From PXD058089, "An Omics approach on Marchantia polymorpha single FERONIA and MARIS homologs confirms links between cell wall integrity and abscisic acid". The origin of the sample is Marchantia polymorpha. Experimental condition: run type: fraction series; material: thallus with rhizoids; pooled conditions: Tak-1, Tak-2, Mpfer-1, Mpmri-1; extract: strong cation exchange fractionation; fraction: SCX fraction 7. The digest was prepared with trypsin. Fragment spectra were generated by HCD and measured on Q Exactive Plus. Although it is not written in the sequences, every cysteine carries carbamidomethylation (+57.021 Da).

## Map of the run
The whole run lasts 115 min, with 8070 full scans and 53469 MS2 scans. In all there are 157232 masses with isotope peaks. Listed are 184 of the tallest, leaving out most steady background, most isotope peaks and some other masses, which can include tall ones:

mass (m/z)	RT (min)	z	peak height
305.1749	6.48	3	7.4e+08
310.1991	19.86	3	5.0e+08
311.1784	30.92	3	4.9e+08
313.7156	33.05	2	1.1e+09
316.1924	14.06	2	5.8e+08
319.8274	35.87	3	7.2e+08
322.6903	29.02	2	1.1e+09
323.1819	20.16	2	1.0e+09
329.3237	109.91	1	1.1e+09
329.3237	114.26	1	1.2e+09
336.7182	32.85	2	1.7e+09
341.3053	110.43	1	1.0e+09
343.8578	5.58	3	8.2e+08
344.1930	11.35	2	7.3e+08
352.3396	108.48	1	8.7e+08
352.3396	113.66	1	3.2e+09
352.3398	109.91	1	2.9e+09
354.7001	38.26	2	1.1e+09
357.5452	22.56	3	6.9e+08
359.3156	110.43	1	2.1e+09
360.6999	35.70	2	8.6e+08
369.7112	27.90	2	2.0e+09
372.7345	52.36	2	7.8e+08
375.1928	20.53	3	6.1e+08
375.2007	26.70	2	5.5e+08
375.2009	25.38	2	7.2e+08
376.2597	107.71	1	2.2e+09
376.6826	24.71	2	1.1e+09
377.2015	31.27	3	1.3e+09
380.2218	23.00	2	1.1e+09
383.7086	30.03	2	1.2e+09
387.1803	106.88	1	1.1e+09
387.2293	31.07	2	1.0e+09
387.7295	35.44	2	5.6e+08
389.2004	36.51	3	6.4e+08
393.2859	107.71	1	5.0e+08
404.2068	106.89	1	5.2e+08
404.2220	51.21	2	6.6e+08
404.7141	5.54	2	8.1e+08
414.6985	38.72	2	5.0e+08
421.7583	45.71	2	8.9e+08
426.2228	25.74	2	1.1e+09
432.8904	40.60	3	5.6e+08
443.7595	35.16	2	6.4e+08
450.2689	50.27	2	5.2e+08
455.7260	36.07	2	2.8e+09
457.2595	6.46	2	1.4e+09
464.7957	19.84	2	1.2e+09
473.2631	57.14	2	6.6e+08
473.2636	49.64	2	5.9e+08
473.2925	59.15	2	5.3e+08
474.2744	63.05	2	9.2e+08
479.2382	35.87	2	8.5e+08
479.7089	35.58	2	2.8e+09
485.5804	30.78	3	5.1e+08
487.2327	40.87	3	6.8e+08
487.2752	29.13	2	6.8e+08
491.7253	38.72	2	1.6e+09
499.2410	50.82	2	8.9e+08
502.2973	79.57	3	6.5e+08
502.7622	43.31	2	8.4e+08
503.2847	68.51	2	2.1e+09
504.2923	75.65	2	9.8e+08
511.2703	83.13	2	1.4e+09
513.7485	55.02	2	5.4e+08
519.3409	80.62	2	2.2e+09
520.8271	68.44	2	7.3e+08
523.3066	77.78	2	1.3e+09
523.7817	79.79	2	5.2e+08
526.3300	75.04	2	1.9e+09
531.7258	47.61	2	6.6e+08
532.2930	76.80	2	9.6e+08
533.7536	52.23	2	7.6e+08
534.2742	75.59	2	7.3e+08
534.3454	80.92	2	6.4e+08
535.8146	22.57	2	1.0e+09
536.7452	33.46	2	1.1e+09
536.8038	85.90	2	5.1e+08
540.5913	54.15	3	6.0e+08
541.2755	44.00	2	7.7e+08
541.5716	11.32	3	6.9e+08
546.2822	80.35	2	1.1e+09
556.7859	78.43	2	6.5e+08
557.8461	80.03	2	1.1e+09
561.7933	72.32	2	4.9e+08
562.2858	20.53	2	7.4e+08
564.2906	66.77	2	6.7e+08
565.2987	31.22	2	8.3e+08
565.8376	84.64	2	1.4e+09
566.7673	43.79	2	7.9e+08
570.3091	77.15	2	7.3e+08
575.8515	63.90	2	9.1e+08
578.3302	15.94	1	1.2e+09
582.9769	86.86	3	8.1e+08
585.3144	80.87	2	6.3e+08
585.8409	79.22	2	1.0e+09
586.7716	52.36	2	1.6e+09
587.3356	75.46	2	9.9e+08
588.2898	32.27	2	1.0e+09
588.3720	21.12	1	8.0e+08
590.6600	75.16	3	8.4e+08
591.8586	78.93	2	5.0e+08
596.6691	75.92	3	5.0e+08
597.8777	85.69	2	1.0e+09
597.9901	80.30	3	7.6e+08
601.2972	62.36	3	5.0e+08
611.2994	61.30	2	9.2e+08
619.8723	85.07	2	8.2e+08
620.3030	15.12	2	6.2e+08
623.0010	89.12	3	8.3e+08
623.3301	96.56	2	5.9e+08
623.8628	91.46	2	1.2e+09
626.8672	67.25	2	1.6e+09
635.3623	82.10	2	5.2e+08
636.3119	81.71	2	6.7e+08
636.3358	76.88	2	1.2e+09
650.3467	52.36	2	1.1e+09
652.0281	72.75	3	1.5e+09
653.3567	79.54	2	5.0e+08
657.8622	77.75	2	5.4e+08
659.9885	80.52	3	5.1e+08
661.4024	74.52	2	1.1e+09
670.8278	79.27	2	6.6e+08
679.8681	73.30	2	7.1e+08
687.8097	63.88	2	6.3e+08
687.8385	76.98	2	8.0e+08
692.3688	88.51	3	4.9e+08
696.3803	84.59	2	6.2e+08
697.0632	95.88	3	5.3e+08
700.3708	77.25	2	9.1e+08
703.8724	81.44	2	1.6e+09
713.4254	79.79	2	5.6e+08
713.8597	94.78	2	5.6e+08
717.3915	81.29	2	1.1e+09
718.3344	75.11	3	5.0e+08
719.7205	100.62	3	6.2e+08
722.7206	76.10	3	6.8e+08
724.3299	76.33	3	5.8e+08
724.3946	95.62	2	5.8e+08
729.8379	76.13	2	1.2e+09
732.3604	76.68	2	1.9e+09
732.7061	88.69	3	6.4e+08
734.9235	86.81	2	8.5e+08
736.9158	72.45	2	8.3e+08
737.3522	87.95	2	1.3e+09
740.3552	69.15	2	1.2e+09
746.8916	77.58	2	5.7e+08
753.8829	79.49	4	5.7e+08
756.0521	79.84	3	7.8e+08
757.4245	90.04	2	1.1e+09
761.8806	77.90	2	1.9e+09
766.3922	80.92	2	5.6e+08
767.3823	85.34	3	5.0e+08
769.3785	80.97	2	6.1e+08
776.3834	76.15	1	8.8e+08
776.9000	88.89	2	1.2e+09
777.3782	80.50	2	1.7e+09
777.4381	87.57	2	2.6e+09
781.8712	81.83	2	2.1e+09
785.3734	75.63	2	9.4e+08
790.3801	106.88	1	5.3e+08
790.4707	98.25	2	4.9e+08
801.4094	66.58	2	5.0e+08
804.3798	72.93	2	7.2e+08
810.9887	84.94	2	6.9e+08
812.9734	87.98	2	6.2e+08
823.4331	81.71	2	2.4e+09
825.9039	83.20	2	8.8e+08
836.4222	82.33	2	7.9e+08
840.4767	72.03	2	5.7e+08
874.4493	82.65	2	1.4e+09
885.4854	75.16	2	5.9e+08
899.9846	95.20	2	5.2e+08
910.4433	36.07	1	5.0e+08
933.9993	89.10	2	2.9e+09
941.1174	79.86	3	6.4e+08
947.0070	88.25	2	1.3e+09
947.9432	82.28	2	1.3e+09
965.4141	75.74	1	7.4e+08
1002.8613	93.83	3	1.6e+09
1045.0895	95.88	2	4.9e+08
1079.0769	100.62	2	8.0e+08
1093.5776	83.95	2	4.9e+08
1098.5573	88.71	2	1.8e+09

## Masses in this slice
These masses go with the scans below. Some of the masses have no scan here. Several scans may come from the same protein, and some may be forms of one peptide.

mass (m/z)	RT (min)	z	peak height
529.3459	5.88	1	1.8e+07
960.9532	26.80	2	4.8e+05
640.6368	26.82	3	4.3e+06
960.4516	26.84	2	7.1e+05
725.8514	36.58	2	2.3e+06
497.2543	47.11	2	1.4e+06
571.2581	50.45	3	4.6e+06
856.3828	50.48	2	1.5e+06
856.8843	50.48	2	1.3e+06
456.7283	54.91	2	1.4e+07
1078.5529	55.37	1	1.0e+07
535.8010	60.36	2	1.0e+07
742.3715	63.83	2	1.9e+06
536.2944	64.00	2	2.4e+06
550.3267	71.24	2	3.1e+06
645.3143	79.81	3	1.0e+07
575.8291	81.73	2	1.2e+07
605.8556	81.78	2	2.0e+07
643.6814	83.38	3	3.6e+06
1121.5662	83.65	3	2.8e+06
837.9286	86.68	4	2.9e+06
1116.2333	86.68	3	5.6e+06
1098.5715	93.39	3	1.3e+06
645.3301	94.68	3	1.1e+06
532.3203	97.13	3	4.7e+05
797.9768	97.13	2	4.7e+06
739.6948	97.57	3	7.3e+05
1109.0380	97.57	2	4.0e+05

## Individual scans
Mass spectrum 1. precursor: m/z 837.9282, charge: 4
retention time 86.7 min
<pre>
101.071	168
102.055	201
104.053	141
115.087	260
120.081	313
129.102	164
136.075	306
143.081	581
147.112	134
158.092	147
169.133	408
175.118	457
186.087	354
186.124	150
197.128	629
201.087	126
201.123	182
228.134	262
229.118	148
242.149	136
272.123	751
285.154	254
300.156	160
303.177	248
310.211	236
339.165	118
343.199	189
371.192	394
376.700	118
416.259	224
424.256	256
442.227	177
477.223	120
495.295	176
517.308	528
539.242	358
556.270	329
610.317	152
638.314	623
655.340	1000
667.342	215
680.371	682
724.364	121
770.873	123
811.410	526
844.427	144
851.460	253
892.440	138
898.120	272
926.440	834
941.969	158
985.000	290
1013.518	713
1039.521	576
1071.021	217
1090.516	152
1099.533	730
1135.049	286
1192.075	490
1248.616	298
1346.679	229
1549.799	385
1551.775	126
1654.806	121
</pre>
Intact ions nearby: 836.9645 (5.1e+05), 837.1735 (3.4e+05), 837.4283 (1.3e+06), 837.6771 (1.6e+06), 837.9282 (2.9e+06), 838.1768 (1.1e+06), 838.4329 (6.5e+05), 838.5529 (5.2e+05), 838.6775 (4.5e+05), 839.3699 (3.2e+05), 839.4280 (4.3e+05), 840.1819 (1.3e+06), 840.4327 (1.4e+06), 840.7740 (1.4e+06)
Matched peaks:
175.118  y(1)+ +R
303.177  y(2)+ +Q
416.259  y(3)+ +I
517.308  y(4)+ +T
680.371  y(5)+ +Y
811.410  y(6)+ +M
926.440  y(7)+ +D
1039.521  y(8)+ +L
1549.799  y(13)+
985.000  y(17)++
1013.518  y(18)++ +G
1071.021  y(19)++ +D
1099.533  y(20)++ +G
1135.049  y(21)++ +A
1192.075  y(22)++ +N
1248.616  y(23)++ +I
1346.679  y(25)++ +PV
898.120  y(25)+++
143.081  b(2)+ +AA
272.123  b(3)+ +E
371.192  b(4)+ +V
442.227  b(5)+ +A
556.270  b(6)+ +N
655.340  b(7)+ +V
851.460  b(9)+ +PV
158.092  y(1)-NH3+
667.342  y(11)-H2O++
539.242  b(6)-NH3+
638.314  b(7)-NH3+
115.087  a(2)+
343.199  a(4)+
169.133  internal VP-CO
186.087  internal AN
197.128  internal VP
201.087  internal AE
201.123  internal EV-CO
228.134  internal IN
229.118  internal EV
242.149  internal IQ
285.154  internal VAN
300.156  internal AEV
310.211  internal PVI
424.256  internal PVIN
101.071  imm. Q
102.055  imm. E
104.053  imm. M
136.075  imm. Y
Candidate: AAEVANVPVINAGDGPGQHPTQALLDMYTIQR with an M+2 precursor, confident
From: aspartate carbamoyltransferase (AXG93_1275s1060, A0A176VPE6)

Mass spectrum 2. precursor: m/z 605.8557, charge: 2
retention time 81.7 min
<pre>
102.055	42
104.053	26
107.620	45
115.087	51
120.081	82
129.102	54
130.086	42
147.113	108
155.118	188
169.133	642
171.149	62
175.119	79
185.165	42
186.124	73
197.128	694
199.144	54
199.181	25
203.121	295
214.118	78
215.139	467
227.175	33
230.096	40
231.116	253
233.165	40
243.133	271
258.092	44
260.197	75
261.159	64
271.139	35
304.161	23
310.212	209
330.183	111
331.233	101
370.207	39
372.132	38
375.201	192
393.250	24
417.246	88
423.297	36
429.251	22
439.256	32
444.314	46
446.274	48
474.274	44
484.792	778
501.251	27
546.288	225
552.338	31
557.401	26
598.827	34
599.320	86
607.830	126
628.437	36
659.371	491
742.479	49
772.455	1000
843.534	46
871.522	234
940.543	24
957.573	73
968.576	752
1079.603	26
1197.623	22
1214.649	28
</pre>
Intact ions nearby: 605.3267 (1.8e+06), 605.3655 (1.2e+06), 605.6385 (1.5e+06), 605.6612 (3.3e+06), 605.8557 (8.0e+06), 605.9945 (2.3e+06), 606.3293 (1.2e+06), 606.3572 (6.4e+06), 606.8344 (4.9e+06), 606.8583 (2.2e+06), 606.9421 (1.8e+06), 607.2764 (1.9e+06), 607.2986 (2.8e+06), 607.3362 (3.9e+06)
Matched peaks:
175.119  y(1)+ +R
304.161  y(2)+ +E
417.246  y(3)+ +L
546.288  y(4)+ +E
659.371  y(5)+ +I
772.455  y(6)+ +I
871.522  y(7)+ +V
968.576  y(8)+ +P
484.792  y(8)++
243.133  b(2)+ +LE
439.256  b(4)+ +PV
552.338  b(5)+ +I
1079.603  y(9)-H2O+
215.139  a(2)+
169.133  internal PV-CO
197.128  internal PV
199.181  internal II-CO
227.175  internal II
310.212  internal PVI
423.297  internal PVII
102.055  imm. E
Candidate: LEPVIIELER, confident
From: CBM20 domain-containing protein (AXG93_4295s1460, A0A176WC31)

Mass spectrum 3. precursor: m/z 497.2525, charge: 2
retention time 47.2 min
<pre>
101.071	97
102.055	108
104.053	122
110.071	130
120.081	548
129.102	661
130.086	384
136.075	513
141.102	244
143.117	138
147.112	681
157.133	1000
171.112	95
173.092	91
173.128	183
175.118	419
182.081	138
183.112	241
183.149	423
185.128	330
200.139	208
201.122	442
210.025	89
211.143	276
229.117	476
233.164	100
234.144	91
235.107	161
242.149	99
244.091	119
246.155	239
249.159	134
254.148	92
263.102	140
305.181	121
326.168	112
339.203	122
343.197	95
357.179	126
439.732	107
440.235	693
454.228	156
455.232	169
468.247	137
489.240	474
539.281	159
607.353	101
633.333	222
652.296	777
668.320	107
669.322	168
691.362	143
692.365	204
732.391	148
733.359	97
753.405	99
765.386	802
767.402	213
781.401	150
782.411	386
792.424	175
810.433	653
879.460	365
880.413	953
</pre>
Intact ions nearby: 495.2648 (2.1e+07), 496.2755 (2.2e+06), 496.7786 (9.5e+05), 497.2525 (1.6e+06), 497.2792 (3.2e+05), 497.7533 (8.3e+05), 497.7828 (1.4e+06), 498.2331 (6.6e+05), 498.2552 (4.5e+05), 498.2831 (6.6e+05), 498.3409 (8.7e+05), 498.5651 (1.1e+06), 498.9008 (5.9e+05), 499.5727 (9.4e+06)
Matched peaks:
175.118  y(1)+ +R
246.155  y(2)+ +A
489.240  y(4)+ +NE
652.296  y(5)+ +Y
765.386  y(6)+ +L
880.413  y(7)+ +D
229.117  b(2)+ +ID
201.122  a(2)+
102.055  imm. E
136.075  imm. Y
Candidate: IDLYNEAR, confident
From: aspartate carbamoyltransferase (AXG93_1275s1060, A0A176VPE6)

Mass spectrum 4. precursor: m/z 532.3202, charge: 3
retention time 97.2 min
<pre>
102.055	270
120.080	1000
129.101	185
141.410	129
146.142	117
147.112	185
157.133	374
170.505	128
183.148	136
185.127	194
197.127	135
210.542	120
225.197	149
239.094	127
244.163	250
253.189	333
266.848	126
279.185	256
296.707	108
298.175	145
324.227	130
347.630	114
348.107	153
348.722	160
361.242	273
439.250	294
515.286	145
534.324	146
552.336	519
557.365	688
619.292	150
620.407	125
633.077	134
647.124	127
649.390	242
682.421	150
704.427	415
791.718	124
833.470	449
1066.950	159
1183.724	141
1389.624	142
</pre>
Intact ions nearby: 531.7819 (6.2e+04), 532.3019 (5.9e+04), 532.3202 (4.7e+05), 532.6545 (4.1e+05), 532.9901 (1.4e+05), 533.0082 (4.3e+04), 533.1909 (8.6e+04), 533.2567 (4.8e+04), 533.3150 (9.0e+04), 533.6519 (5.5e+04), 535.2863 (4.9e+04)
Matched peaks:
147.112  y(1)+ +K
361.242  y(3)+ +TI
557.365  y(5)+ +PV
279.185  y(5)++
704.427  y(6)+ +F
833.470  y(7)+ +E
324.227  b(3)+ +LPI
552.336  b(5)+ +LD
649.390  b(6)+ +P
129.101  y(1)-H2O+
534.324  b(5)-H2O+
183.148  a(2)+
197.127  internal PV
298.175  internal PVT
439.250  internal PILD
102.055  imm. E
120.080  imm. F
Candidate: LPILDPLEFPVTIK, confident
From: CBM20 domain-containing protein (AXG93_4295s1460, A0A176WC31)

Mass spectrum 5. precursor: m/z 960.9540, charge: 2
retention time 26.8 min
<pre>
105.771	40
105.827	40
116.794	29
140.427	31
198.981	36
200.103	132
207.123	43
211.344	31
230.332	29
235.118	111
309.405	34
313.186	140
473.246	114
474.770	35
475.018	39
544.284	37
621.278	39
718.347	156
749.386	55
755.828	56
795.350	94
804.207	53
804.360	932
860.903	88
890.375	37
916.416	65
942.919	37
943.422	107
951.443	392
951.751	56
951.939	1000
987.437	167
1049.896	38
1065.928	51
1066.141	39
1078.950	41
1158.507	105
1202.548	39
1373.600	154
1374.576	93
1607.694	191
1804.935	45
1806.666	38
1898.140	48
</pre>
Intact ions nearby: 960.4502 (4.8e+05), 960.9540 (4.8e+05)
Matched peaks:
473.246  y(5)+
544.284  y(6)+ +A
718.347  y(8)+ +SS
987.437  y(11)+ +PGD
1158.507  y(13)+ +GN
1373.600  y(15)+ +SQ
755.828  y(16)++ +H
1607.694  y(17)+ +P
804.360  y(17)++
860.903  y(18)++ +I
200.103  b(2)+ +QA
313.186  b(3)+ +I
1202.548  b(12)+
795.350  y(17)-H2O++
916.416  b(9)-NH3+
951.443  p-H2O++
951.939  p-NH3++
207.123  internal PH-CO
235.118  internal PH
Candidate: QAIPHSQGNPGDSSAPSGGR with an M+1 precursor, probable
From: Anaphase-promoting complex subunit 4 WD40 domain-containing protein (Mp_1g01360, A0AAF6AKA5)

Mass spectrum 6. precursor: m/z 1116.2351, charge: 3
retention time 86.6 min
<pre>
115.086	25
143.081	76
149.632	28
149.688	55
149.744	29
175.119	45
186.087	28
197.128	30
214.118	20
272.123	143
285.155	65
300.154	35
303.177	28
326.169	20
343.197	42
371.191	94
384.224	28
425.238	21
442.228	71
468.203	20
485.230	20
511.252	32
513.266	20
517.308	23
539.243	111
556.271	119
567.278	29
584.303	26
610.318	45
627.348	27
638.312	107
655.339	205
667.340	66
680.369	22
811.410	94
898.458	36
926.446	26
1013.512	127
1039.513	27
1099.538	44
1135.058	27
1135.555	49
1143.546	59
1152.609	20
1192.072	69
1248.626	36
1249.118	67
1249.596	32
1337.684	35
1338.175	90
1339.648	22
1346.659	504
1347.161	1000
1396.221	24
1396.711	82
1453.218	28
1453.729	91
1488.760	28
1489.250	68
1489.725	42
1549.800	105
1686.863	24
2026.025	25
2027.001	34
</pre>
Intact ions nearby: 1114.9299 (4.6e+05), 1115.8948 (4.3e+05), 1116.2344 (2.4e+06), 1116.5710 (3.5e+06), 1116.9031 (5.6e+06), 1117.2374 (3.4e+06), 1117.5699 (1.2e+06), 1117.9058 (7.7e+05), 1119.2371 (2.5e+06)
Matched peaks:
175.119  y(1)+ +R
303.177  y(2)+ +Q
517.308  y(4)+ +TI
680.369  y(5)+ +Y
811.410  y(6)+ +M
926.446  y(7)+ +D
1039.513  y(8)+ +L
1152.609  y(9)+ +L
1549.800  y(13)+
1686.863  y(14)+ +H
2026.025  y(18)+
1013.512  y(18)++
1099.538  y(20)++ +GD
1135.058  y(21)++ +A
1192.072  y(22)++ +N
1248.626  y(23)++ +I
1346.659  y(25)++ +PV
1396.221  y(26)++ +V
1453.218  y(27)++ +N
1488.760  y(28)++ +A
143.081  b(2)+ +AA
272.123  b(3)+ +E
371.191  b(4)+ +V
442.228  b(5)+ +A
556.271  b(6)+ +N
655.339  b(7)+ +V
511.252  y(8)-H2O++
667.340  y(11)-H2O++
1337.684  y(25)-H2O++
1338.175  y(25)-NH3++
539.243  b(6)-NH3+
638.312  b(7)-NH3+
115.086  a(2)+
343.197  a(4)+
627.348  a(7)+
186.087  internal AN
197.128  internal VP
214.118  internal NV
285.155  internal VAN
300.154  internal AEV
384.224  internal VANV
1135.555  y(21)++ isotope
1249.118  y(23)++ isotope
1347.161  y(25)++ isotope
1453.729  y(27)++ isotope
1489.250  y(28)++ isotope
Candidate: AAEVANVPVINAGDGPGQHPTQALLDMYTIQR, confident
From: aspartate carbamoyltransferase (AXG93_1275s1060, A0A176VPE6)

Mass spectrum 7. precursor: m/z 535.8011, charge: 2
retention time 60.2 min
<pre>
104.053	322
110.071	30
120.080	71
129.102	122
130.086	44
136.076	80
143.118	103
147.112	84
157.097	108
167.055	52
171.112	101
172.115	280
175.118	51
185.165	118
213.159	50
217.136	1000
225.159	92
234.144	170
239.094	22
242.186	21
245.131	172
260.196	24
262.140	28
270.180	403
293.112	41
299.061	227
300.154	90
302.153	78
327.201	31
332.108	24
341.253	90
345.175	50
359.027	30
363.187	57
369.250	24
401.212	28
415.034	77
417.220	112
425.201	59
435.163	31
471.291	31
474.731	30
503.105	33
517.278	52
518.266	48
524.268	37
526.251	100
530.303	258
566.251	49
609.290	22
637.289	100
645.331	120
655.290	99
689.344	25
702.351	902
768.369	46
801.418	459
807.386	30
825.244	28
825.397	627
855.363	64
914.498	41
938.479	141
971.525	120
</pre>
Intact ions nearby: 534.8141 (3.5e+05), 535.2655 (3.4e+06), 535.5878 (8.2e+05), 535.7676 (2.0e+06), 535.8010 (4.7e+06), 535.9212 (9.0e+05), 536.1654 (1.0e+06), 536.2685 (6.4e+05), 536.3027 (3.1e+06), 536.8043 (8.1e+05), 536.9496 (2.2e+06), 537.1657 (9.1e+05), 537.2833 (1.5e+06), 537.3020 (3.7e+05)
Matched peaks:
175.118  y(1)+ +R
417.220  y(4)+ +ANG
530.303  y(5)+ +L
645.331  y(6)+ +D
702.351  y(7)+ +G
801.418  y(8)+ +V
401.212  y(8)++
914.498  y(9)+ +L
971.525  y(10)+ +G
157.097  b(2)+ +VG
270.180  b(3)+ +L
369.250  b(4)+ +V
129.102  a(2)+
242.186  a(3)+
341.253  a(4)+
300.154  internal DLA
327.201  internal GLVG
Candidate: VGLVGDLANGR, confident
From: aspartate carbamoyltransferase (AXG93_1275s1060, A0A176VPE6)

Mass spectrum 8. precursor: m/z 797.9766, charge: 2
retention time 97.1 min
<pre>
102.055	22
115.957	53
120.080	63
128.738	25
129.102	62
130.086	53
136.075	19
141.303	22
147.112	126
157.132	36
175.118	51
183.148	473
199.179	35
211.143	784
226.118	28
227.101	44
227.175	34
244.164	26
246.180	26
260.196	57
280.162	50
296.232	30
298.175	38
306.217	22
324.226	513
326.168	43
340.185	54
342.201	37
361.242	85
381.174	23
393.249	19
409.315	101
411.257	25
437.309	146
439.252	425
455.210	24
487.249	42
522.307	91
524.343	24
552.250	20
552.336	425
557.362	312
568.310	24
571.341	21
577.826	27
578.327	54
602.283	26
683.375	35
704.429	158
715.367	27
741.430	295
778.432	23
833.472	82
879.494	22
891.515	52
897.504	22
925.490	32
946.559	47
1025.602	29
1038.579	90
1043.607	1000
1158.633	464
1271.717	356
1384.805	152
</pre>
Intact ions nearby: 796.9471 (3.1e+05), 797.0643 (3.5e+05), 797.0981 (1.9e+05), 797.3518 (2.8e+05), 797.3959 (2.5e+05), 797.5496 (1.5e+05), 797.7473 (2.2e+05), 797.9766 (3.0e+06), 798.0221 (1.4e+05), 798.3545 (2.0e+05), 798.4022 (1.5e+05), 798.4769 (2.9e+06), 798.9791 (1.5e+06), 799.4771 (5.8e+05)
The same neutral mass as scan 4, in a different charge state and at about the same time. The peaks in common include scan 4's b(3)+, b(5)+, y(1)+, y(3)+, y(5)+, y(6)+ and y(7)+.
Matched peaks:
147.112  y(1)+ +K
260.196  y(2)+ +I
361.242  y(3)+ +T
557.362  y(5)+ +PV
704.429  y(6)+ +F
833.472  y(7)+ +E
946.559  y(8)+ +L
1043.607  y(9)+ +P
522.307  y(9)++
1158.633  y(10)+ +D
1271.717  y(11)+ +L
1384.805  y(12)+ +I
741.430  y(13)++ +P
211.143  b(2)+ +LP
324.226  b(3)+ +I
437.309  b(4)+ +L
552.336  b(5)+ +D
891.515  b(8)+ +PLE
1038.579  b(9)+ +F
129.102  y(1)-H2O+
130.086  y(1)-NH3+
1025.602  y(9)-H2O+
306.217  b(3)-H2O+
183.148  a(2)+
296.232  a(3)+
409.315  a(4)+
524.343  a(5)+
199.179  internal IL-CO
227.175  internal IL
280.162  internal PVT-H2O
298.175  internal PVT
326.168  internal LDP
340.185  internal PLE
342.201  internal ILD
411.257  internal PVTI
439.252  internal PILD
455.210  internal DPLE
487.249  internal PLEF
683.375  internal PLEFPV
102.055  imm. E
120.080  imm. F
Candidate: LPILDPLEFPVTIK, confident
From: CBM20 domain-containing protein (AXG93_4295s1460, A0A176WC31)

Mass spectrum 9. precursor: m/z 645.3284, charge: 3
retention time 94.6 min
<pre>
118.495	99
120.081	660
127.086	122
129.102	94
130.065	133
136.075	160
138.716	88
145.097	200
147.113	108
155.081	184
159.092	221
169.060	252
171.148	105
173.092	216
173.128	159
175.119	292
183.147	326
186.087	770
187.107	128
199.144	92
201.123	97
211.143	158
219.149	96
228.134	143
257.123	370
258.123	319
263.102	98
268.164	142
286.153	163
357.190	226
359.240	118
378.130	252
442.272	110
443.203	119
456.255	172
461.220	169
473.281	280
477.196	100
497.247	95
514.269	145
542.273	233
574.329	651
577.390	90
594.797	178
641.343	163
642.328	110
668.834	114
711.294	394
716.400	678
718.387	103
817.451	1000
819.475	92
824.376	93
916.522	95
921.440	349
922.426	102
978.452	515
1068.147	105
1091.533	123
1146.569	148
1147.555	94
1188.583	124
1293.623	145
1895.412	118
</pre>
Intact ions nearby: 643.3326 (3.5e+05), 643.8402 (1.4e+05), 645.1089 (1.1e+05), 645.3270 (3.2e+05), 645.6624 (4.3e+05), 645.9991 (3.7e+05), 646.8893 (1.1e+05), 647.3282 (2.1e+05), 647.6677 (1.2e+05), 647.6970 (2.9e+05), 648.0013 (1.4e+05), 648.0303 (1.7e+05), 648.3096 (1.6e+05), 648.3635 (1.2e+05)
Matched peaks:
175.119  y(1)+ +R
359.240  y(3)+ +AL
473.281  y(4)+ +N
574.329  y(5)+ +T
716.400  y(7)+ +AA
817.451  y(8)+ +T
916.522  y(9)+ +V
1146.569  y(11)+ +DD
1293.623  y(12)+ +F
186.087  b(2)+ +GQ
257.123  b(3)+ +A
443.203  b(4)+ +W
542.273  b(5)+ +V
641.343  b(6)+ +V
456.255  y(4)-NH3+
169.060  b(2)-NH3+
145.097  internal TA-CO
155.081  internal TA-H2O
171.148  internal VV-CO
173.092  internal TA
173.128  internal VT-CO
199.144  internal VV
201.123  internal VT
258.123  internal AW
263.102  internal FD
286.153  internal WV
357.190  internal AWV
378.130  internal FDD
477.196  internal VFDD
120.081  imm. F
159.092  imm. W
Candidate: GQAWVVFDDVTAATNALR, confident
From: RRM domain-containing protein (AXG93_3352s1020, A0A176VE80)

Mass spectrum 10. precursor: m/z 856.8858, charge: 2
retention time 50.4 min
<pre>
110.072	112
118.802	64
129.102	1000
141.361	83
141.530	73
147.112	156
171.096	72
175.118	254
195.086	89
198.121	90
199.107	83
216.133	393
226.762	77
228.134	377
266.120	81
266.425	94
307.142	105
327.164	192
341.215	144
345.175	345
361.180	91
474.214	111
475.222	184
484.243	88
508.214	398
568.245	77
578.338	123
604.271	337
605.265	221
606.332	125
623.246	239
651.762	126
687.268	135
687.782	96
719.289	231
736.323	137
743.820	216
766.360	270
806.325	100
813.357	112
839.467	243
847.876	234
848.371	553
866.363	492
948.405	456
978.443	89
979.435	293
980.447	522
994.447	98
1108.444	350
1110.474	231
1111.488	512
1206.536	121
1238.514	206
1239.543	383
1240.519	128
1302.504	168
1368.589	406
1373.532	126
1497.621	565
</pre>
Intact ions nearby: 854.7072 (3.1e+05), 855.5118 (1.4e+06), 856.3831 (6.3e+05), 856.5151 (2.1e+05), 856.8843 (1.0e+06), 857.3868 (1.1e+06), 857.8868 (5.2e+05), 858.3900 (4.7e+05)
Matched peaks:
175.118  y(1)+ +R
361.180  y(3)+ +GE
475.222  y(4)+ +N
604.271  y(5)+ +E
719.289  y(6)+ +D
866.363  y(7)+ +F
979.435  y(8)+ +L
1110.474  y(9)+ +M
1239.543  y(10)+ +Q[Deamidated]
1368.589  y(11)+ +E
1497.621  y(12)+ +E
813.357  y(13)++ +K
216.133  b(2)+ +SK
345.175  b(3)+ +E
474.214  b(4)+ +E
994.447  b(8)+
1238.514  b(10)+ +DE
198.121  b(2)-H2O+
199.107  b(2)-NH3+
327.164  b(3)-H2O+
847.876  p-H2O++
848.371  p-NH3++
Candidate: SKEEQ[Deamidated]MLFDENGER, possible / SKEEQMLFDENGER with an M+1 precursor, unlikely
The extra dalton could be deamidation or an isotope peak.
From: CBM20 domain-containing protein (AXG93_4295s1460, A0A176WC31)

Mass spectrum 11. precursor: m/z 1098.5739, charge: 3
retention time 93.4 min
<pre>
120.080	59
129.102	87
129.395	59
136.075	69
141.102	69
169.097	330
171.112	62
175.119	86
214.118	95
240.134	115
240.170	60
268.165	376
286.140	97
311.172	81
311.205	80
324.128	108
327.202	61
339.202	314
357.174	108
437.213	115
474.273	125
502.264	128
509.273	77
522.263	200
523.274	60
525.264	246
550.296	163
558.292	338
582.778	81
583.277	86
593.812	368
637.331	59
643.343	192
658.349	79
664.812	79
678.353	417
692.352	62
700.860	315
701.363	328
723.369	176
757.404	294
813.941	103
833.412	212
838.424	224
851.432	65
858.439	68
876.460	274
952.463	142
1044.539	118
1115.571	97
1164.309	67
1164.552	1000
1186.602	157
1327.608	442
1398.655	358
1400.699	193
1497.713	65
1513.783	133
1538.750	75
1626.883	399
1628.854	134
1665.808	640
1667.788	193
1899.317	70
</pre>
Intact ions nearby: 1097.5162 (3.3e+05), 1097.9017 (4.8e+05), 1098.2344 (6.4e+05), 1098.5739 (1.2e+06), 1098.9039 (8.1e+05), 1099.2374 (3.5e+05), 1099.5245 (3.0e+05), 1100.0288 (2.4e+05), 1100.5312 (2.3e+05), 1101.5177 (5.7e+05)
Matched peaks:
838.424  y(8)+
952.463  y(9)+ +N
1164.552  y(11)+ +PD
582.778  y(11)++
1327.608  y(12)+ +Y
1398.655  y(13)+ +A
1497.713  y(14)+ +V
1665.808  y(16)+ +PA
833.412  y(16)++
324.128  b(3)+ +DAH
437.213  b(4)+ +I
550.296  b(5)+ +L
678.353  b(6)+ +Q
876.460  b(8)+ +PT
1044.539  b(10)+ +PA
1115.571  b(11)+ +A
558.292  b(11)++
1186.602  b(12)+ +A
593.812  b(12)++
643.343  b(13)++ +V
1400.699  b(14)+ +D
700.860  b(14)++
1513.783  b(15)+ +L
757.404  b(15)++
1626.883  b(16)+ +L
813.941  b(16)++
129.102  y(1)-H2O+
723.369  y(7)-H2O+
858.439  b(8)-H2O+
692.352  b(14)-NH3++
141.102  internal PA-CO
169.097  internal PA
171.112  internal AV
214.118  internal AAA
240.134  internal PAA
268.165  internal PAV
286.140  internal AVD
311.172  internal PAAA
339.202  internal LQP
357.174  internal AAVD
502.264  internal PAVAY
525.264  internal PAAAVD
120.080  imm. F
136.075  imm. Y
583.277  y(11)++ isotope
701.363  b(14)++ isotope
Candidate: DAHILQPTPAAAVDLLPAVAYPDNPSTSFATK with an M+2 precursor, confident
From: Anaphase-promoting complex subunit 4 WD40 domain-containing protein (Mp_1g01360, A0AAF6AKA5)

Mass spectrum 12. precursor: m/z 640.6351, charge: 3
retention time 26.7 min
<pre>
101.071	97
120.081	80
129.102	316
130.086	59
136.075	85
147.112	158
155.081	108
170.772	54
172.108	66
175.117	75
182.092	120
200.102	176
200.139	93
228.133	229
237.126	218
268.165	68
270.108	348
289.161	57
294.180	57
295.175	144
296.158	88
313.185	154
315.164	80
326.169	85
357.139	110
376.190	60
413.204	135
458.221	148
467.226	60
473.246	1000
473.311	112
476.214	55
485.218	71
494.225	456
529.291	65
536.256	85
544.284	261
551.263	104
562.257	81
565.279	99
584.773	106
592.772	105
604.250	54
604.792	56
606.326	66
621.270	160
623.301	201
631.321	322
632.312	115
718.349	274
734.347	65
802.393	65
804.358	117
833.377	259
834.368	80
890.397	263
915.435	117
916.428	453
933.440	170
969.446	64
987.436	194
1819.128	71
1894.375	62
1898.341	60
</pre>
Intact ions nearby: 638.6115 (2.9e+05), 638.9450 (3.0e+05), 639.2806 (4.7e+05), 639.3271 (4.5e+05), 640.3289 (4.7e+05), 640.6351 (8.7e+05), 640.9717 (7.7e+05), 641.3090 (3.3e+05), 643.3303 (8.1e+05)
Matched peaks:
175.117  y(1)+ +R
289.161  y(3)+ +GG
376.190  y(4)+ +S
473.246  y(5)+ +P
237.126  y(5)++
544.284  y(6)+ +A
631.321  y(7)+ +S
718.349  y(8)+ +S
833.377  y(9)+ +D
890.397  y(10)+ +G
987.436  y(11)+ +P
494.225  y(11)++
804.358  y(17)++
200.102  b(2)+ +QA
313.185  b(3)+ +I
933.440  b(9)+
467.226  b(9)++
969.446  y(11)-H2O+
485.218  y(11)-H2O++
182.092  b(2)-H2O+
295.175  b(3)-H2O+
296.158  b(3)-NH3+
529.291  b(5)-H2O+
802.393  b(8)-NH3+
915.435  b(9)-H2O+
916.428  b(9)-NH3+
458.221  b(9)-H2O++
592.772  b(12)-H2O++
101.071  a(1)+
172.108  a(2)+
155.081  internal PG
270.108  internal PGD
357.139  internal PGDS
621.270  internal PHSQGN
Candidate: QAIPHSQGNPGDSSAPSGGR, confident
From: Anaphase-promoting complex subunit 4 WD40 domain-containing protein (Mp_1g01360, A0AAF6AKA5)

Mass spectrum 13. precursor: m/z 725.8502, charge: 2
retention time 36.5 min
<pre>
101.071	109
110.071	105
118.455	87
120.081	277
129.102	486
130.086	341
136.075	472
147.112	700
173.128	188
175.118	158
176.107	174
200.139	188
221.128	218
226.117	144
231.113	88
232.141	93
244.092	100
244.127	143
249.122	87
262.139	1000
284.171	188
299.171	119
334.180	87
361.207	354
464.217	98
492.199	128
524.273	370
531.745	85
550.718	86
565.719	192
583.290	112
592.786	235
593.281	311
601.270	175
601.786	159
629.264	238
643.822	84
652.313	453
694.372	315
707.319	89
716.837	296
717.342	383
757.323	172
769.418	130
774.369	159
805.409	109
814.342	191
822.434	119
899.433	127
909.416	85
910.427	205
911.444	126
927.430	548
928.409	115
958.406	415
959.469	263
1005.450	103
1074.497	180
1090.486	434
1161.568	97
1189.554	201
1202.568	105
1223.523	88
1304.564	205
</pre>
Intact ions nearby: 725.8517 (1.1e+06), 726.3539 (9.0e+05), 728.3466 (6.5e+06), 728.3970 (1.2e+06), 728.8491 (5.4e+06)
Matched peaks:
147.112  y(1)+ +K
262.139  y(2)+ +D
361.207  y(3)+ +V
524.273  y(4)+ +Y
694.372  y(6)+ +GI
822.434  y(7)+ +Q
1202.568  y(10)+ +QDH
601.786  y(10)++
652.313  y(11)++ +T
249.122  b(2)+ +FT
629.264  b(5)+ +QDH
757.323  b(6)+ +Q
814.342  b(7)+ +G
927.430  b(8)+ +I
464.217  b(8)++
1090.486  b(9)+ +Y
1189.554  b(10)+ +V
129.102  y(1)-H2O+
130.086  y(1)-NH3+
244.127  y(2)-H2O+
805.409  y(7)-NH3+
592.786  y(10)-H2O++
593.281  y(10)-NH3++
231.113  b(2)-H2O+
909.416  b(8)-H2O+
221.128  a(2)+
601.270  a(5)+
899.433  a(8)+
1161.568  a(10)+
716.837  p-H2O++
717.342  p-NH3++
244.092  internal QD
299.171  internal QGI
101.071  imm. Q
110.071  imm. H
120.081  imm. F
136.075  imm. Y
Candidate: FTQDHQGIYVDK, confident
From: CBM20 domain-containing protein (AXG93_4295s1460, A0A176WC31)

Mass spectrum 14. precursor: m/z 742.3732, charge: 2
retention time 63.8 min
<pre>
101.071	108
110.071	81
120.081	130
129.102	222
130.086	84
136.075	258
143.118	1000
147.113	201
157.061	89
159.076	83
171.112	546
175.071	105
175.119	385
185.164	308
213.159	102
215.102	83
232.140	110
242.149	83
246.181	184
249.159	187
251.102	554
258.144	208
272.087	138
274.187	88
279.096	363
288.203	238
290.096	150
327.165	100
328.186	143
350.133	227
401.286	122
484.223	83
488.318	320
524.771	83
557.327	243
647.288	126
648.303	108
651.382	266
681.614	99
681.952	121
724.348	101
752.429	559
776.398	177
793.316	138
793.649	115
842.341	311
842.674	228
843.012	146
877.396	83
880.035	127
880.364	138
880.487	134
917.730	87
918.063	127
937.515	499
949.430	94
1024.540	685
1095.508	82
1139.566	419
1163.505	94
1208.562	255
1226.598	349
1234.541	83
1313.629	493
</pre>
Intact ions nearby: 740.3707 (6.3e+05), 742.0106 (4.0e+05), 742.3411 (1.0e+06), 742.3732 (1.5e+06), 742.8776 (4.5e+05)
Matched peaks:
175.119  y(1)+ +R
288.203  y(2)+ +L
401.286  y(3)+ +I
488.318  y(4)+ +S
651.382  y(5)+ +Y
752.429  y(6)+ +T
880.487  y(7)+ +Q
937.515  y(8)+ +G
1024.540  y(9)+ +S
1139.566  y(10)+ +D
1226.598  y(11)+ +S
1313.629  y(12)+ +S
171.112  b(2)+ +GI
258.144  b(3)+ +S
327.165  b(4)-H2O+
143.118  a(2)+
157.061  internal SS-H2O
175.071  internal SS
251.102  internal YS
272.087  internal SSD-H2O
290.096  internal SSD
101.071  imm. Q
136.075  imm. Y
Candidate: GISSDSGQTYSILR, confident
From: tRNA (guanine(26)-N(2))-dimethyltransferase (Mp_1g00640, A0AAF6AK08)

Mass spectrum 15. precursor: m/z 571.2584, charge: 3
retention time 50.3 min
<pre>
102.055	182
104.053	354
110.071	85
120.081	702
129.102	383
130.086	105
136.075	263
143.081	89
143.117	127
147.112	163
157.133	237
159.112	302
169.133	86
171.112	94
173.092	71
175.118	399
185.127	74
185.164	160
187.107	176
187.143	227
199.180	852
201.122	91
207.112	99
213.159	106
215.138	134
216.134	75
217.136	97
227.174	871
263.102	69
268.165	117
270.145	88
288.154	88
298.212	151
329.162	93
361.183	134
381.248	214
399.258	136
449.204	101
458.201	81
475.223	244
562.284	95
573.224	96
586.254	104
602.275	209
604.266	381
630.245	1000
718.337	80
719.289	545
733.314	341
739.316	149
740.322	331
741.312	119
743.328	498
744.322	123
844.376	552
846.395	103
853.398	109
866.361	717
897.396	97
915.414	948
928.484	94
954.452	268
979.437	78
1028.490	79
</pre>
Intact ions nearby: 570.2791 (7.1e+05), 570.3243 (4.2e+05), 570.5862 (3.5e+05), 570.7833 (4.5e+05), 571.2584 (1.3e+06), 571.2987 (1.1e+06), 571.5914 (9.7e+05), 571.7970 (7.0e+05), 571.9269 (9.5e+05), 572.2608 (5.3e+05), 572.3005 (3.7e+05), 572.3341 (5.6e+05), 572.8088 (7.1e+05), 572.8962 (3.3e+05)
Matched peaks:
175.118  y(1)+ +R
361.183  y(3)+ +GE
475.223  y(4)+ +N
604.266  y(5)+ +E
719.289  y(6)+ +D
866.361  y(7)+ +F
979.437  y(8)+ +L
216.134  b(2)+ +SK
173.092  b(3)++ +E
602.275  b(5)+ +EQ
733.314  b(6)+ +M
846.395  b(7)+ +L
458.201  y(4)-NH3+
586.254  y(5)-H2O+
102.055  imm. E
104.053  imm. M
120.081  imm. F
Candidate: SKEEQMLFDENGER, confident
From: CBM20 domain-containing protein (AXG93_4295s1460, A0A176WC31)

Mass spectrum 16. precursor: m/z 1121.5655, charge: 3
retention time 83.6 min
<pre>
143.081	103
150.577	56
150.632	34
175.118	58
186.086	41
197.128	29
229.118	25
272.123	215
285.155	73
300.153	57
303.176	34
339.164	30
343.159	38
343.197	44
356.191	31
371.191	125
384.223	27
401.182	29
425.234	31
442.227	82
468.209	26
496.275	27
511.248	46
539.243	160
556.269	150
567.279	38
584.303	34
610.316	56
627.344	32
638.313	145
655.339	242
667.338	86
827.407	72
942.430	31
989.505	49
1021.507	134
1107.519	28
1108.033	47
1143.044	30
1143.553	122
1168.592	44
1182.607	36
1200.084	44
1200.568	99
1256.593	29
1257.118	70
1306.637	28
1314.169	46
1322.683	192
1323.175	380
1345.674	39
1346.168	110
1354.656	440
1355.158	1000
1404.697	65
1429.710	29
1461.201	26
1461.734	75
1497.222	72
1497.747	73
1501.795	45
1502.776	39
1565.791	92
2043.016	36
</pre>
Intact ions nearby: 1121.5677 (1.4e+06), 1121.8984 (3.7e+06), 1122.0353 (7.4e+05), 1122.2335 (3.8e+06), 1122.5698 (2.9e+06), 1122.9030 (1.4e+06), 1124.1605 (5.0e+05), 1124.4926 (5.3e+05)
Compared with scan 6, this peptide measures about 15.99 Da heavier. Recurring here: scan 6's b(2)+, b(3)+, b(4)+, b(5)+, b(6)+, b(7)+, y(1)+ and y(2)+. Shifted by that mass, divided by the ion's charge: that scan's y(6)+ to 827.407, y(7)+ to 942.430, y(9)+ to 1168.592, y(13)+ to 1565.791, y(18)++ to 1021.507.
Matched peaks:
175.118  y(1)+ +R
303.176  y(2)+ +Q
827.407  y(6)+
942.430  y(7)+ +D
1168.592  y(9)+ +LL
1565.791  y(13)+
1021.507  y(18)++
1107.519  y(20)++ +GD
1143.044  y(21)++ +A
1354.656  y(25)++
143.081  b(2)+ +AA
272.123  b(3)+ +E
371.191  b(4)+ +V
442.227  b(5)+ +A
556.269  b(6)+ +N
655.339  b(7)+ +V
1501.795  y(13)-CH4SO+
989.505  y(18)-CH4SO++
1345.674  y(25)-H2O++
1346.168  y(25)-NH3++
539.243  b(6)-NH3+
638.313  b(7)-NH3+
343.197  a(4)+
627.344  a(7)+
186.086  internal AN
197.128  internal VP
229.118  internal EV
285.155  internal VAN
300.153  internal AEV
356.191  internal INAG
384.223  internal VANV
1355.158  y(25)++ isotope
Candidate: AAEVANVPVINAGDGPGQHPTQALLDM[Oxidation]YTIQR, confident
From: aspartate carbamoyltransferase (AXG93_1275s1060, A0A176VPE6)

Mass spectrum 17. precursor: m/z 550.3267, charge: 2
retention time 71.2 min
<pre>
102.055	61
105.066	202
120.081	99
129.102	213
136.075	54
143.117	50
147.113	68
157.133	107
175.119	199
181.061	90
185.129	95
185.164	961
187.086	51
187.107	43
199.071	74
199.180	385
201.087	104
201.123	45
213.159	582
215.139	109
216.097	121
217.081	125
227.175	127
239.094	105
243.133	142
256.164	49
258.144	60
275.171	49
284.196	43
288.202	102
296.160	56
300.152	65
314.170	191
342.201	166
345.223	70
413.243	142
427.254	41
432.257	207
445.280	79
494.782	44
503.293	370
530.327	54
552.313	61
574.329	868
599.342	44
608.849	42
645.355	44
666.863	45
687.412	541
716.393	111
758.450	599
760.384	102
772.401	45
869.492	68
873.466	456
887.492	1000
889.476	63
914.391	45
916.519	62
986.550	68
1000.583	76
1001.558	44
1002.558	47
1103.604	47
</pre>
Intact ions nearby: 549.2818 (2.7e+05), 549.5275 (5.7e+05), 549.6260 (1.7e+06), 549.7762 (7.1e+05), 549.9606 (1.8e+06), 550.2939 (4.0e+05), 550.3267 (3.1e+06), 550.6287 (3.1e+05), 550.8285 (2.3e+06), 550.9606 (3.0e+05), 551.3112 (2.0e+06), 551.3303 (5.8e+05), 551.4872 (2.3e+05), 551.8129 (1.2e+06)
Matched peaks:
175.119  y(1)+ +R
288.202  y(2)+ +L
345.223  y(3)+ +G
432.257  y(4)+ +S
503.293  y(5)+ +A
574.329  y(6)+ +A
687.412  y(7)+ +L
758.450  y(8)+ +A
887.492  y(9)+ +E
1000.583  y(10)+ +L
213.159  b(2)+ +VL
342.201  b(3)+ +E
413.243  b(4)+ +A
185.164  a(2)+
157.133  internal AL-CO
185.129  internal AL
201.087  internal EA
215.139  internal LE-CO
243.133  internal LE
256.164  internal ALA
258.144  internal SGL
296.160  internal LEA-H2O
314.170  internal LEA
427.254  internal LEAL
102.055  imm. E
Candidate: VLEALAASGLR, confident
From: tRNA (guanine(26)-N(2))-dimethyltransferase (Mp_1g00640, A0AAF6AK08)
Further peaks fit a co-eluting peptide: SQSEITLKDDLELR (3+), giving b(2)+ 216.097, y(4)+ 530.327, y(5)+ 645.355, y(6)+ 760.384, y(8)+ 1001.558

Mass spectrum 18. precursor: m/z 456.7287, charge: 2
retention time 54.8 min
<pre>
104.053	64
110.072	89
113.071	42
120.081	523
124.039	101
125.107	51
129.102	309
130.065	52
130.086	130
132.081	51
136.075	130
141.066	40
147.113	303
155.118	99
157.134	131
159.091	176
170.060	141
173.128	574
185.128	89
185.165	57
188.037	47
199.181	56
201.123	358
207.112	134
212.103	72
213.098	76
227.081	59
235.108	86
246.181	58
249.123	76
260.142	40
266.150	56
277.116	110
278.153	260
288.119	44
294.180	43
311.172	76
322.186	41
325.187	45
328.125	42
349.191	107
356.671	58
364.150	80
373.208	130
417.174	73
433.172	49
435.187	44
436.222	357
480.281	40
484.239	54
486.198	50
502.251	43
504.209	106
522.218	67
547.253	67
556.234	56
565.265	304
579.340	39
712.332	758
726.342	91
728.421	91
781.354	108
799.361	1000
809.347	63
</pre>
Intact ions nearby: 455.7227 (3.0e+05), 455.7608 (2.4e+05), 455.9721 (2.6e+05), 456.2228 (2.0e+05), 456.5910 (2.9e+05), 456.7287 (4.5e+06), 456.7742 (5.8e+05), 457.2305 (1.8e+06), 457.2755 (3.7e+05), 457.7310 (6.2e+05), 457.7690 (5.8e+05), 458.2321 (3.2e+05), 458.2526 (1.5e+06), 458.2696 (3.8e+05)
Matched peaks:
147.113  y(1)+ +K
278.153  y(2)+ +M
349.191  y(3)+ +A
436.222  y(4)+ +S
565.265  y(5)+ +E
712.332  y(6)+ +F
356.671  y(6)++
799.361  y(7)+ +S
201.123  b(2)+ +LS
129.102  y(1)-H2O+
130.086  y(1)-NH3+
260.142  y(2)-H2O+
547.253  y(5)-H2O+
781.354  y(7)-H2O+
173.128  a(2)+
207.112  internal SF-CO
235.108  internal SF
249.123  internal FE-CO
277.116  internal FE
288.119  internal ESA
364.150  internal SFE
435.187  internal FESA
104.053  imm. M
120.081  imm. F
Candidate: LSFESAMK, confident
From: aspartate carbamoyltransferase (AXG93_1275s1060, A0A176VPE6)

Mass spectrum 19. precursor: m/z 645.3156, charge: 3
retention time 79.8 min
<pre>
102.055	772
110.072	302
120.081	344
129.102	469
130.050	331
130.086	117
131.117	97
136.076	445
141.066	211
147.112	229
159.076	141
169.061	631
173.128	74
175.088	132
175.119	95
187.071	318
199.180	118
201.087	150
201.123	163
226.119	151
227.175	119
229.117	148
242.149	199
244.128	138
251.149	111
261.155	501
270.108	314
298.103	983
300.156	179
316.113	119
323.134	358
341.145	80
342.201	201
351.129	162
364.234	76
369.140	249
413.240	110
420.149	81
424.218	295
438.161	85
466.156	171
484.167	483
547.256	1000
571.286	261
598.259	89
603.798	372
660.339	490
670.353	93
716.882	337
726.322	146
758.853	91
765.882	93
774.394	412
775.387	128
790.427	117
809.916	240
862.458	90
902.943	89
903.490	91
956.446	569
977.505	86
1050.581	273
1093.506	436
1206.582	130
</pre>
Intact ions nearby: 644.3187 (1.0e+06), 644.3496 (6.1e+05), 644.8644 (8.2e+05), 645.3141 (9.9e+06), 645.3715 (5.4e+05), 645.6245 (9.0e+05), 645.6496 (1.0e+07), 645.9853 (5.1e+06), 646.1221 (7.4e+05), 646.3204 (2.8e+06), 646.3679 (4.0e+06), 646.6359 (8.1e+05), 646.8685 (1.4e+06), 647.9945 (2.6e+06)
Matched peaks:
147.112  y(1)+ +K
261.155  y(2)+ +N
424.218  y(3)+ +Y
571.286  y(4)+ +F
670.353  y(5)+ +V
956.446  y(8)+ +GND
1093.506  y(9)+ +H
547.256  y(9)++
1206.582  y(10)+ +L
603.798  y(10)++
660.339  y(11)++ +L
716.882  y(12)++ +I
774.394  y(13)++ +D
809.916  y(14)++ +A
902.943  y(16)++ +GE
187.071  b(2)+ +EG
316.113  b(3)+ +E
129.102  y(1)-H2O+
130.086  y(1)-NH3+
244.128  y(2)-NH3+
765.882  y(13)-NH3++
169.061  b(2)-H2O+
298.103  b(3)-H2O+
369.140  b(4)-H2O+
484.167  b(5)-H2O+
102.055  a(1)+
159.076  a(2)+
199.180  internal IL-CO
201.087  internal EA
201.123  internal DI-CO
227.175  internal IL
229.117  internal DI
251.149  internal LH
300.156  internal ADI
342.201  internal DIL
364.234  internal LLH
413.240  internal ADIL
110.072  imm. H
120.081  imm. F
136.076  imm. Y
Candidate: EGEADILLHGNDVFYNK, confident
From: tRNA (guanine(26)-N(2))-dimethyltransferase (Mp_1g00640, A0AAF6AK08)

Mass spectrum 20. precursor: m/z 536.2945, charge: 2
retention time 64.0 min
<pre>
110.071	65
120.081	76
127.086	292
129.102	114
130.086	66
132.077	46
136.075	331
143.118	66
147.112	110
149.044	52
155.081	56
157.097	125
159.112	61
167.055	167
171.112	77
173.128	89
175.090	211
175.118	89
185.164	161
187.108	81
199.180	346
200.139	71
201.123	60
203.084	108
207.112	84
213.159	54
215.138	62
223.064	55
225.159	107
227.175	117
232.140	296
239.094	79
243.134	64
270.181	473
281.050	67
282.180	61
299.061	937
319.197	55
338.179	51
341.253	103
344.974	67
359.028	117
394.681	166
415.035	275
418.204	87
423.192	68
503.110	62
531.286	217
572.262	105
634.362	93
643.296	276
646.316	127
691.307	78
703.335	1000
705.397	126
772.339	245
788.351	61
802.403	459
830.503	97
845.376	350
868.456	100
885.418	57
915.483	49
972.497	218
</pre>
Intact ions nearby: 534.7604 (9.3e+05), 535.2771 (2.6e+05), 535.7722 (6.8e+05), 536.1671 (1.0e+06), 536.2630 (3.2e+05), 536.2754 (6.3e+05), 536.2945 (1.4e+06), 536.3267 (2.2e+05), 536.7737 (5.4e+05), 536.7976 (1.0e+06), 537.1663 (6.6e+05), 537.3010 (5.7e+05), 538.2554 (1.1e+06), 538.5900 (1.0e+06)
Compared with scan 7, this peptide measures about 0.99 Da heavier. The peaks in common include that scan's b(2)+, b(3)+ and y(1)+. Shifted by that mass: scan 7's y(4)+ to 418.204, y(5)+ to 531.286, y(6)+ to 646.316, y(7)+ to 703.335, y(8)+ to 802.403.
Matched peaks:
175.118  y(1)+ +R
232.140  y(2)+ +G
418.204  y(4)+ +AN[Deamidated]
531.286  y(5)+ +L
646.316  y(6)+ +D
703.335  y(7)+ +G
802.403  y(8)+ +V
915.483  y(9)+ +L
157.097  b(2)+ +VG
270.181  b(3)+ +L
129.102  a(2)+
Candidate: VGLVGDLAN[Deamidated]GR, confident
From: aspartate carbamoyltransferase (AXG93_1275s1060, A0A176VPE6)

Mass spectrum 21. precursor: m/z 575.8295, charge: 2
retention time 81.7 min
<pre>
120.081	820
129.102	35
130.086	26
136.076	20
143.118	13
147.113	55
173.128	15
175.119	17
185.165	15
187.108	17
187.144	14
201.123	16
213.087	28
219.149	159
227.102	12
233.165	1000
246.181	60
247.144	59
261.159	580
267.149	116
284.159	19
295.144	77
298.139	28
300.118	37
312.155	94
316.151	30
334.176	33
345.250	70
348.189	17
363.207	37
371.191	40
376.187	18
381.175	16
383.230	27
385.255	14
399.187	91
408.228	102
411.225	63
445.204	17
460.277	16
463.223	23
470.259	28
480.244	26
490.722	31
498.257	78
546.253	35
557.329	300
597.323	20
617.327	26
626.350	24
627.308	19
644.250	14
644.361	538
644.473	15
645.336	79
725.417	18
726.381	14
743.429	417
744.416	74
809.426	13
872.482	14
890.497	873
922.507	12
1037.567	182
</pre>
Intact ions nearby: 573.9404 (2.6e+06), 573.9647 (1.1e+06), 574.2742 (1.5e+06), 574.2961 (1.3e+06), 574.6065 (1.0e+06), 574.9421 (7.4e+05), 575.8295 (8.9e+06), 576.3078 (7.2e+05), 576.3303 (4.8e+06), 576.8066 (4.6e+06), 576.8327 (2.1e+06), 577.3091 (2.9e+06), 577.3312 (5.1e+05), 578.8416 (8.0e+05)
Matched peaks:
147.113  y(1)+ +K
246.181  y(2)+ +V
345.250  y(3)+ +V
460.277  y(4)+ +D
557.329  y(5)+ +P
644.361  y(6)+ +S
743.429  y(7)+ +V
890.497  y(8)+ +F
1037.567  y(9)+ +F
261.159  b(2)+ +IF
408.228  b(3)+ +F
129.102  y(1)-H2O+
130.086  y(1)-NH3+
626.350  y(6)-H2O+
725.417  y(7)-H2O+
872.482  y(8)-H2O+
233.165  a(2)+
187.108  internal VS
213.087  internal PD
219.149  internal FV-CO
247.144  internal FV
267.149  internal FF-CO
284.159  internal VSP
295.144  internal FF
300.118  internal SPD
312.155  internal PDV
334.176  internal FVS
399.187  internal VSPD
411.225  internal PDVV
120.081  imm. F
Candidate: IFFVSPDVVK, confident
From: aspartate carbamoyltransferase (AXG93_1275s1060, A0A176VPE6)

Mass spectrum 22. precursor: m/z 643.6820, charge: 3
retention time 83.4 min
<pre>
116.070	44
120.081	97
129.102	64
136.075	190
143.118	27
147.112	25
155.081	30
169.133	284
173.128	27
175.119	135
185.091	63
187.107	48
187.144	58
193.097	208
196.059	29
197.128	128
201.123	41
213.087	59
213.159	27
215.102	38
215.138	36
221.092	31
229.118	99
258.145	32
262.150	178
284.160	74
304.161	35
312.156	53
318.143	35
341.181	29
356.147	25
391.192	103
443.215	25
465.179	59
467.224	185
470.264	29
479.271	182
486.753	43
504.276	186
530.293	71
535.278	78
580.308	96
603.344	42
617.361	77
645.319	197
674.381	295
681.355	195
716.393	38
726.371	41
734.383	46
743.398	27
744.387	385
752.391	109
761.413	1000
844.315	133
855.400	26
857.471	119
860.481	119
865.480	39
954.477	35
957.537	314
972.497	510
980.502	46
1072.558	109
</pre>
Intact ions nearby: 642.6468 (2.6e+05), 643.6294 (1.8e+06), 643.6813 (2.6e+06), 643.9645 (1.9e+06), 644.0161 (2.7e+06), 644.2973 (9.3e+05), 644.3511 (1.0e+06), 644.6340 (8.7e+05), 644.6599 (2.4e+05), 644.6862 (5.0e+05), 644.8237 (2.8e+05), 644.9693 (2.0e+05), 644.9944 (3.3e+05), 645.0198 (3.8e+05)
Matched peaks:
175.119  y(1)+ +R
262.150  y(2)+ +S
391.192  y(3)+ +E
504.276  y(4)+ +L
617.361  y(5)+ +L
674.381  y(6)+ +G
761.413  y(7)+ +S
860.481  y(8)+ +V
957.537  y(9)+ +P
479.271  y(9)++
1072.558  y(10)+ +D
530.293  b(5)+
645.319  b(6)+ +D
744.387  b(7)+ +V
857.471  b(8)+ +I
972.497  b(9)+ +D
486.753  b(9)++
535.278  b(10)++ +P
743.398  y(7)-H2O+
470.264  y(9)-H2O++
726.371  b(7)-H2O+
716.393  a(7)+
169.133  internal PV-CO
173.128  internal TV-CO
185.091  internal DP-CO
187.107  internal VS
197.128  internal PV
201.123  internal TV
213.087  internal DP
213.159  internal VI
215.102  internal VD
229.118  internal ID
258.145  internal SGL
284.160  internal PVS
312.156  internal DPV
341.181  internal PVSG
443.215  internal DVID
Candidate: KSNTVDVIDPVSGLLESR, confident
From: WD repeat-containing protein 74 (AXG93_1842s1160, A0A176WGD3)
Further peaks fit a co-eluting peptide: GYPGYM[Oxidation]YTDLATIYER (3+), giving b(2)+ 221.092, y(2)+ 304.161, b(3)+ 318.143, y(3)+ 467.224, y(4)+ 580.308, y(5)+ 681.355, y(6)+ 752.391, y(7)+ 865.480, y(8)+ 980.502

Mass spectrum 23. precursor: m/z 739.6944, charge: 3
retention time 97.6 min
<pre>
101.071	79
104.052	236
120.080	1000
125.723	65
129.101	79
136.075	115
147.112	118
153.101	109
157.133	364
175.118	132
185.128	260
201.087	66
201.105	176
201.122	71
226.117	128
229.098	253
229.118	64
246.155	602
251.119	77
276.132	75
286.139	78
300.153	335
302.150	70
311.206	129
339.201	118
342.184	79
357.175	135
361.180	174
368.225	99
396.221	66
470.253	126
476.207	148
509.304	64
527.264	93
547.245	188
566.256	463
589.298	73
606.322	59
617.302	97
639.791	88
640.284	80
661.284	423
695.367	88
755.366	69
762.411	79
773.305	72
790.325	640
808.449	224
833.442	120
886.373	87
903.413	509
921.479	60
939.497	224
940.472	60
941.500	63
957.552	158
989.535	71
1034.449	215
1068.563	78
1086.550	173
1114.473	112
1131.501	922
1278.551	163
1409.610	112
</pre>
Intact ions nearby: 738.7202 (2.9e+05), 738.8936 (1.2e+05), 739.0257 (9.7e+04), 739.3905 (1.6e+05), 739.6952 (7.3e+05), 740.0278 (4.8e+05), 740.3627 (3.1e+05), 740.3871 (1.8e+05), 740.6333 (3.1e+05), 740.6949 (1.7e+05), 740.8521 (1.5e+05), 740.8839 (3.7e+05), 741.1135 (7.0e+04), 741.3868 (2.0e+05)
Matched peaks:
175.118  y(1)+ +R
246.155  y(2)+ +A
361.180  y(3)+ +D
476.207  y(4)+ +D
547.245  y(5)+ +A
661.284  y(6)+ +N
790.325  y(7)+ +E
903.413  y(8)+ +I
1034.449  y(9)+ +M
1131.501  y(10)+ +P
566.256  y(10)++
639.791  y(11)++ +F
1409.610  y(12)+ +M
185.128  b(2)+ +AL
300.153  b(3)+ +D
470.253  b(5)+ +LG
695.367  b(8)+ +PAG
808.449  b(9)+ +I
939.497  b(10)+ +M
1086.550  b(11)+ +F
773.305  y(7)-NH3+
886.373  y(8)-NH3+
1114.473  y(10)-NH3+
921.479  b(10)-H2O+
157.133  a(2)+
201.105  internal PM-CO
201.122  internal LD-CO
226.117  internal GPA
229.098  internal PM
229.118  internal LD
286.139  internal DLG
302.150  internal GIM
339.201  internal LGPA
342.184  internal PMI
357.175  internal IEN
104.052  imm. M
120.080  imm. F
Candidate: ALDLGPAGIMFPMIENADDAR, confident
From: HpcH/HpaI aldolase/citrate lyase domain-containing protein (AXG93_3017s1370, A0A176WJJ7)

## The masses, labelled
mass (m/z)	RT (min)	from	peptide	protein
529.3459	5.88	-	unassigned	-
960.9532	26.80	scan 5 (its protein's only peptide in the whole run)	QAIPHSQGNPGDSSAPSGGR with an M+1 precursor	Anaphase-promoting complex subunit 4 WD40 domain-containing protein (A0AAF6AKA5) (rests on one peptide)
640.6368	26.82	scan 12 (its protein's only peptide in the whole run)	QAIPHSQGNPGDSSAPSGGR	Anaphase-promoting complex subunit 4 WD40 domain-containing protein (A0AAF6AKA5) (rests on one peptide)
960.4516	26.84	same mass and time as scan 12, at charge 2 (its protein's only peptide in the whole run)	QAIPHSQGNPGDSSAPSGGR	Anaphase-promoting complex subunit 4 WD40 domain-containing protein (A0AAF6AKA5) (rests on one peptide)
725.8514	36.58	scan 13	FTQDHQGIYVDK	CBM20 domain-containing protein (A0A176WC31)
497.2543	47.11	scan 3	IDLYNEAR	aspartate carbamoyltransferase (A0A176VPE6)
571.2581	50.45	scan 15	SKEEQMLFDENGER	CBM20 domain-containing protein (A0A176WC31)
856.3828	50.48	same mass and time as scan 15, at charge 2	SKEEQMLFDENGER	CBM20 domain-containing protein (A0A176WC31)
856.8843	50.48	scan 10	SKEEQ[Deamidated]MLFDENGER (uncertain)	CBM20 domain-containing protein (A0A176WC31)
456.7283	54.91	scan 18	LSFESAMK	aspartate carbamoyltransferase (A0A176VPE6)
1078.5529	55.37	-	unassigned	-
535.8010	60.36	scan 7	VGLVGDLANGR	aspartate carbamoyltransferase (A0A176VPE6)
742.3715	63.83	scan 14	GISSDSGQTYSILR	tRNA (guanine(26)-N(2))-dimethyltransferase (A0AAF6AK08)
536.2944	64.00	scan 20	VGLVGDLAN[Deamidated]GR	aspartate carbamoyltransferase (A0A176VPE6)
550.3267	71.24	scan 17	VLEALAASGLR	tRNA (guanine(26)-N(2))-dimethyltransferase (A0AAF6AK08)
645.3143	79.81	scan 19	EGEADILLHGNDVFYNK	tRNA (guanine(26)-N(2))-dimethyltransferase (A0AAF6AK08)
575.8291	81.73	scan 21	IFFVSPDVVK	aspartate carbamoyltransferase (A0A176VPE6)
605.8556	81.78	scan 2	LEPVIIELER	CBM20 domain-containing protein (A0A176WC31)
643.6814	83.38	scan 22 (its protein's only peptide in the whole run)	KSNTVDVIDPVSGLLESR	WD repeat-containing protein 74 (A0A176WGD3) (rests on one peptide)
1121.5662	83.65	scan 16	AAEVANVPVINAGDGPGQHPTQALLDM[Oxidation]YTIQR	aspartate carbamoyltransferase (A0A176VPE6)
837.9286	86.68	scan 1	AAEVANVPVINAGDGPGQHPTQALLDMYTIQR with an M+2 precursor	aspartate carbamoyltransferase (A0A176VPE6)
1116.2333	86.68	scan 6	AAEVANVPVINAGDGPGQHPTQALLDMYTIQR	aspartate carbamoyltransferase (A0A176VPE6)
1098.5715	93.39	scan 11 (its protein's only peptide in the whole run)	DAHILQPTPAAAVDLLPAVAYPDNPSTSFATK with an M+2 precursor	Anaphase-promoting complex subunit 4 WD40 domain-containing protein (A0AAF6AKA5) (rests on one peptide)
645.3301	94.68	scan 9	GQAWVVFDDVTAATNALR	RRM domain-containing protein (A0A176VE80)
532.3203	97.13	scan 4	LPILDPLEFPVTIK	CBM20 domain-containing protein (A0A176WC31)
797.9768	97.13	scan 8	LPILDPLEFPVTIK	CBM20 domain-containing protein (A0A176WC31)
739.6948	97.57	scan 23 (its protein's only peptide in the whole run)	ALDLGPAGIMFPMIENADDAR	HpcH/HpaI aldolase/citrate lyase domain-containing protein (A0A176WJJ7) (rests on one peptide)
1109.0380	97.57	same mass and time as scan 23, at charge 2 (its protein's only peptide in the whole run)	ALDLGPAGIMFPMIENADDAR	HpcH/HpaI aldolase/citrate lyase domain-containing protein (A0A176WJJ7) (rests on one peptide)

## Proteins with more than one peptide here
- Scans 1, 3, 6, 7, 16, 18, 20 and 21: 5 peptides of aspartate carbamoyltransferase (AXG93_1275s1060, A0A176VPE6). These scans cover residues 142-149, 200-231, 241-251, 268-277 and 323-330 of its 393 residues.
- Scans 2, 4, 8, 10, 13 and 15: 4 peptides of CBM20 domain-containing protein (AXG93_4295s1460, A0A176WC31). These scans cover residues 6-19, 130-143, 299-310 and 738-747 of its 870 residues.
- Scans 5, 11 and 12: 2 peptides of Anaphase-promoting complex subunit 4 WD40 domain-containing protein (Mp_1g01360, A0AAF6AKA5). These scans cover residues 81-112 and 417-436 of its 727 residues.
- Scans 14, 17 and 19: 3 peptides of tRNA (guanine(26)-N(2))-dimethyltransferase (Mp_1g00640, A0AAF6AK08). These scans cover residues 107-137 and 230-240 of its 686 residues.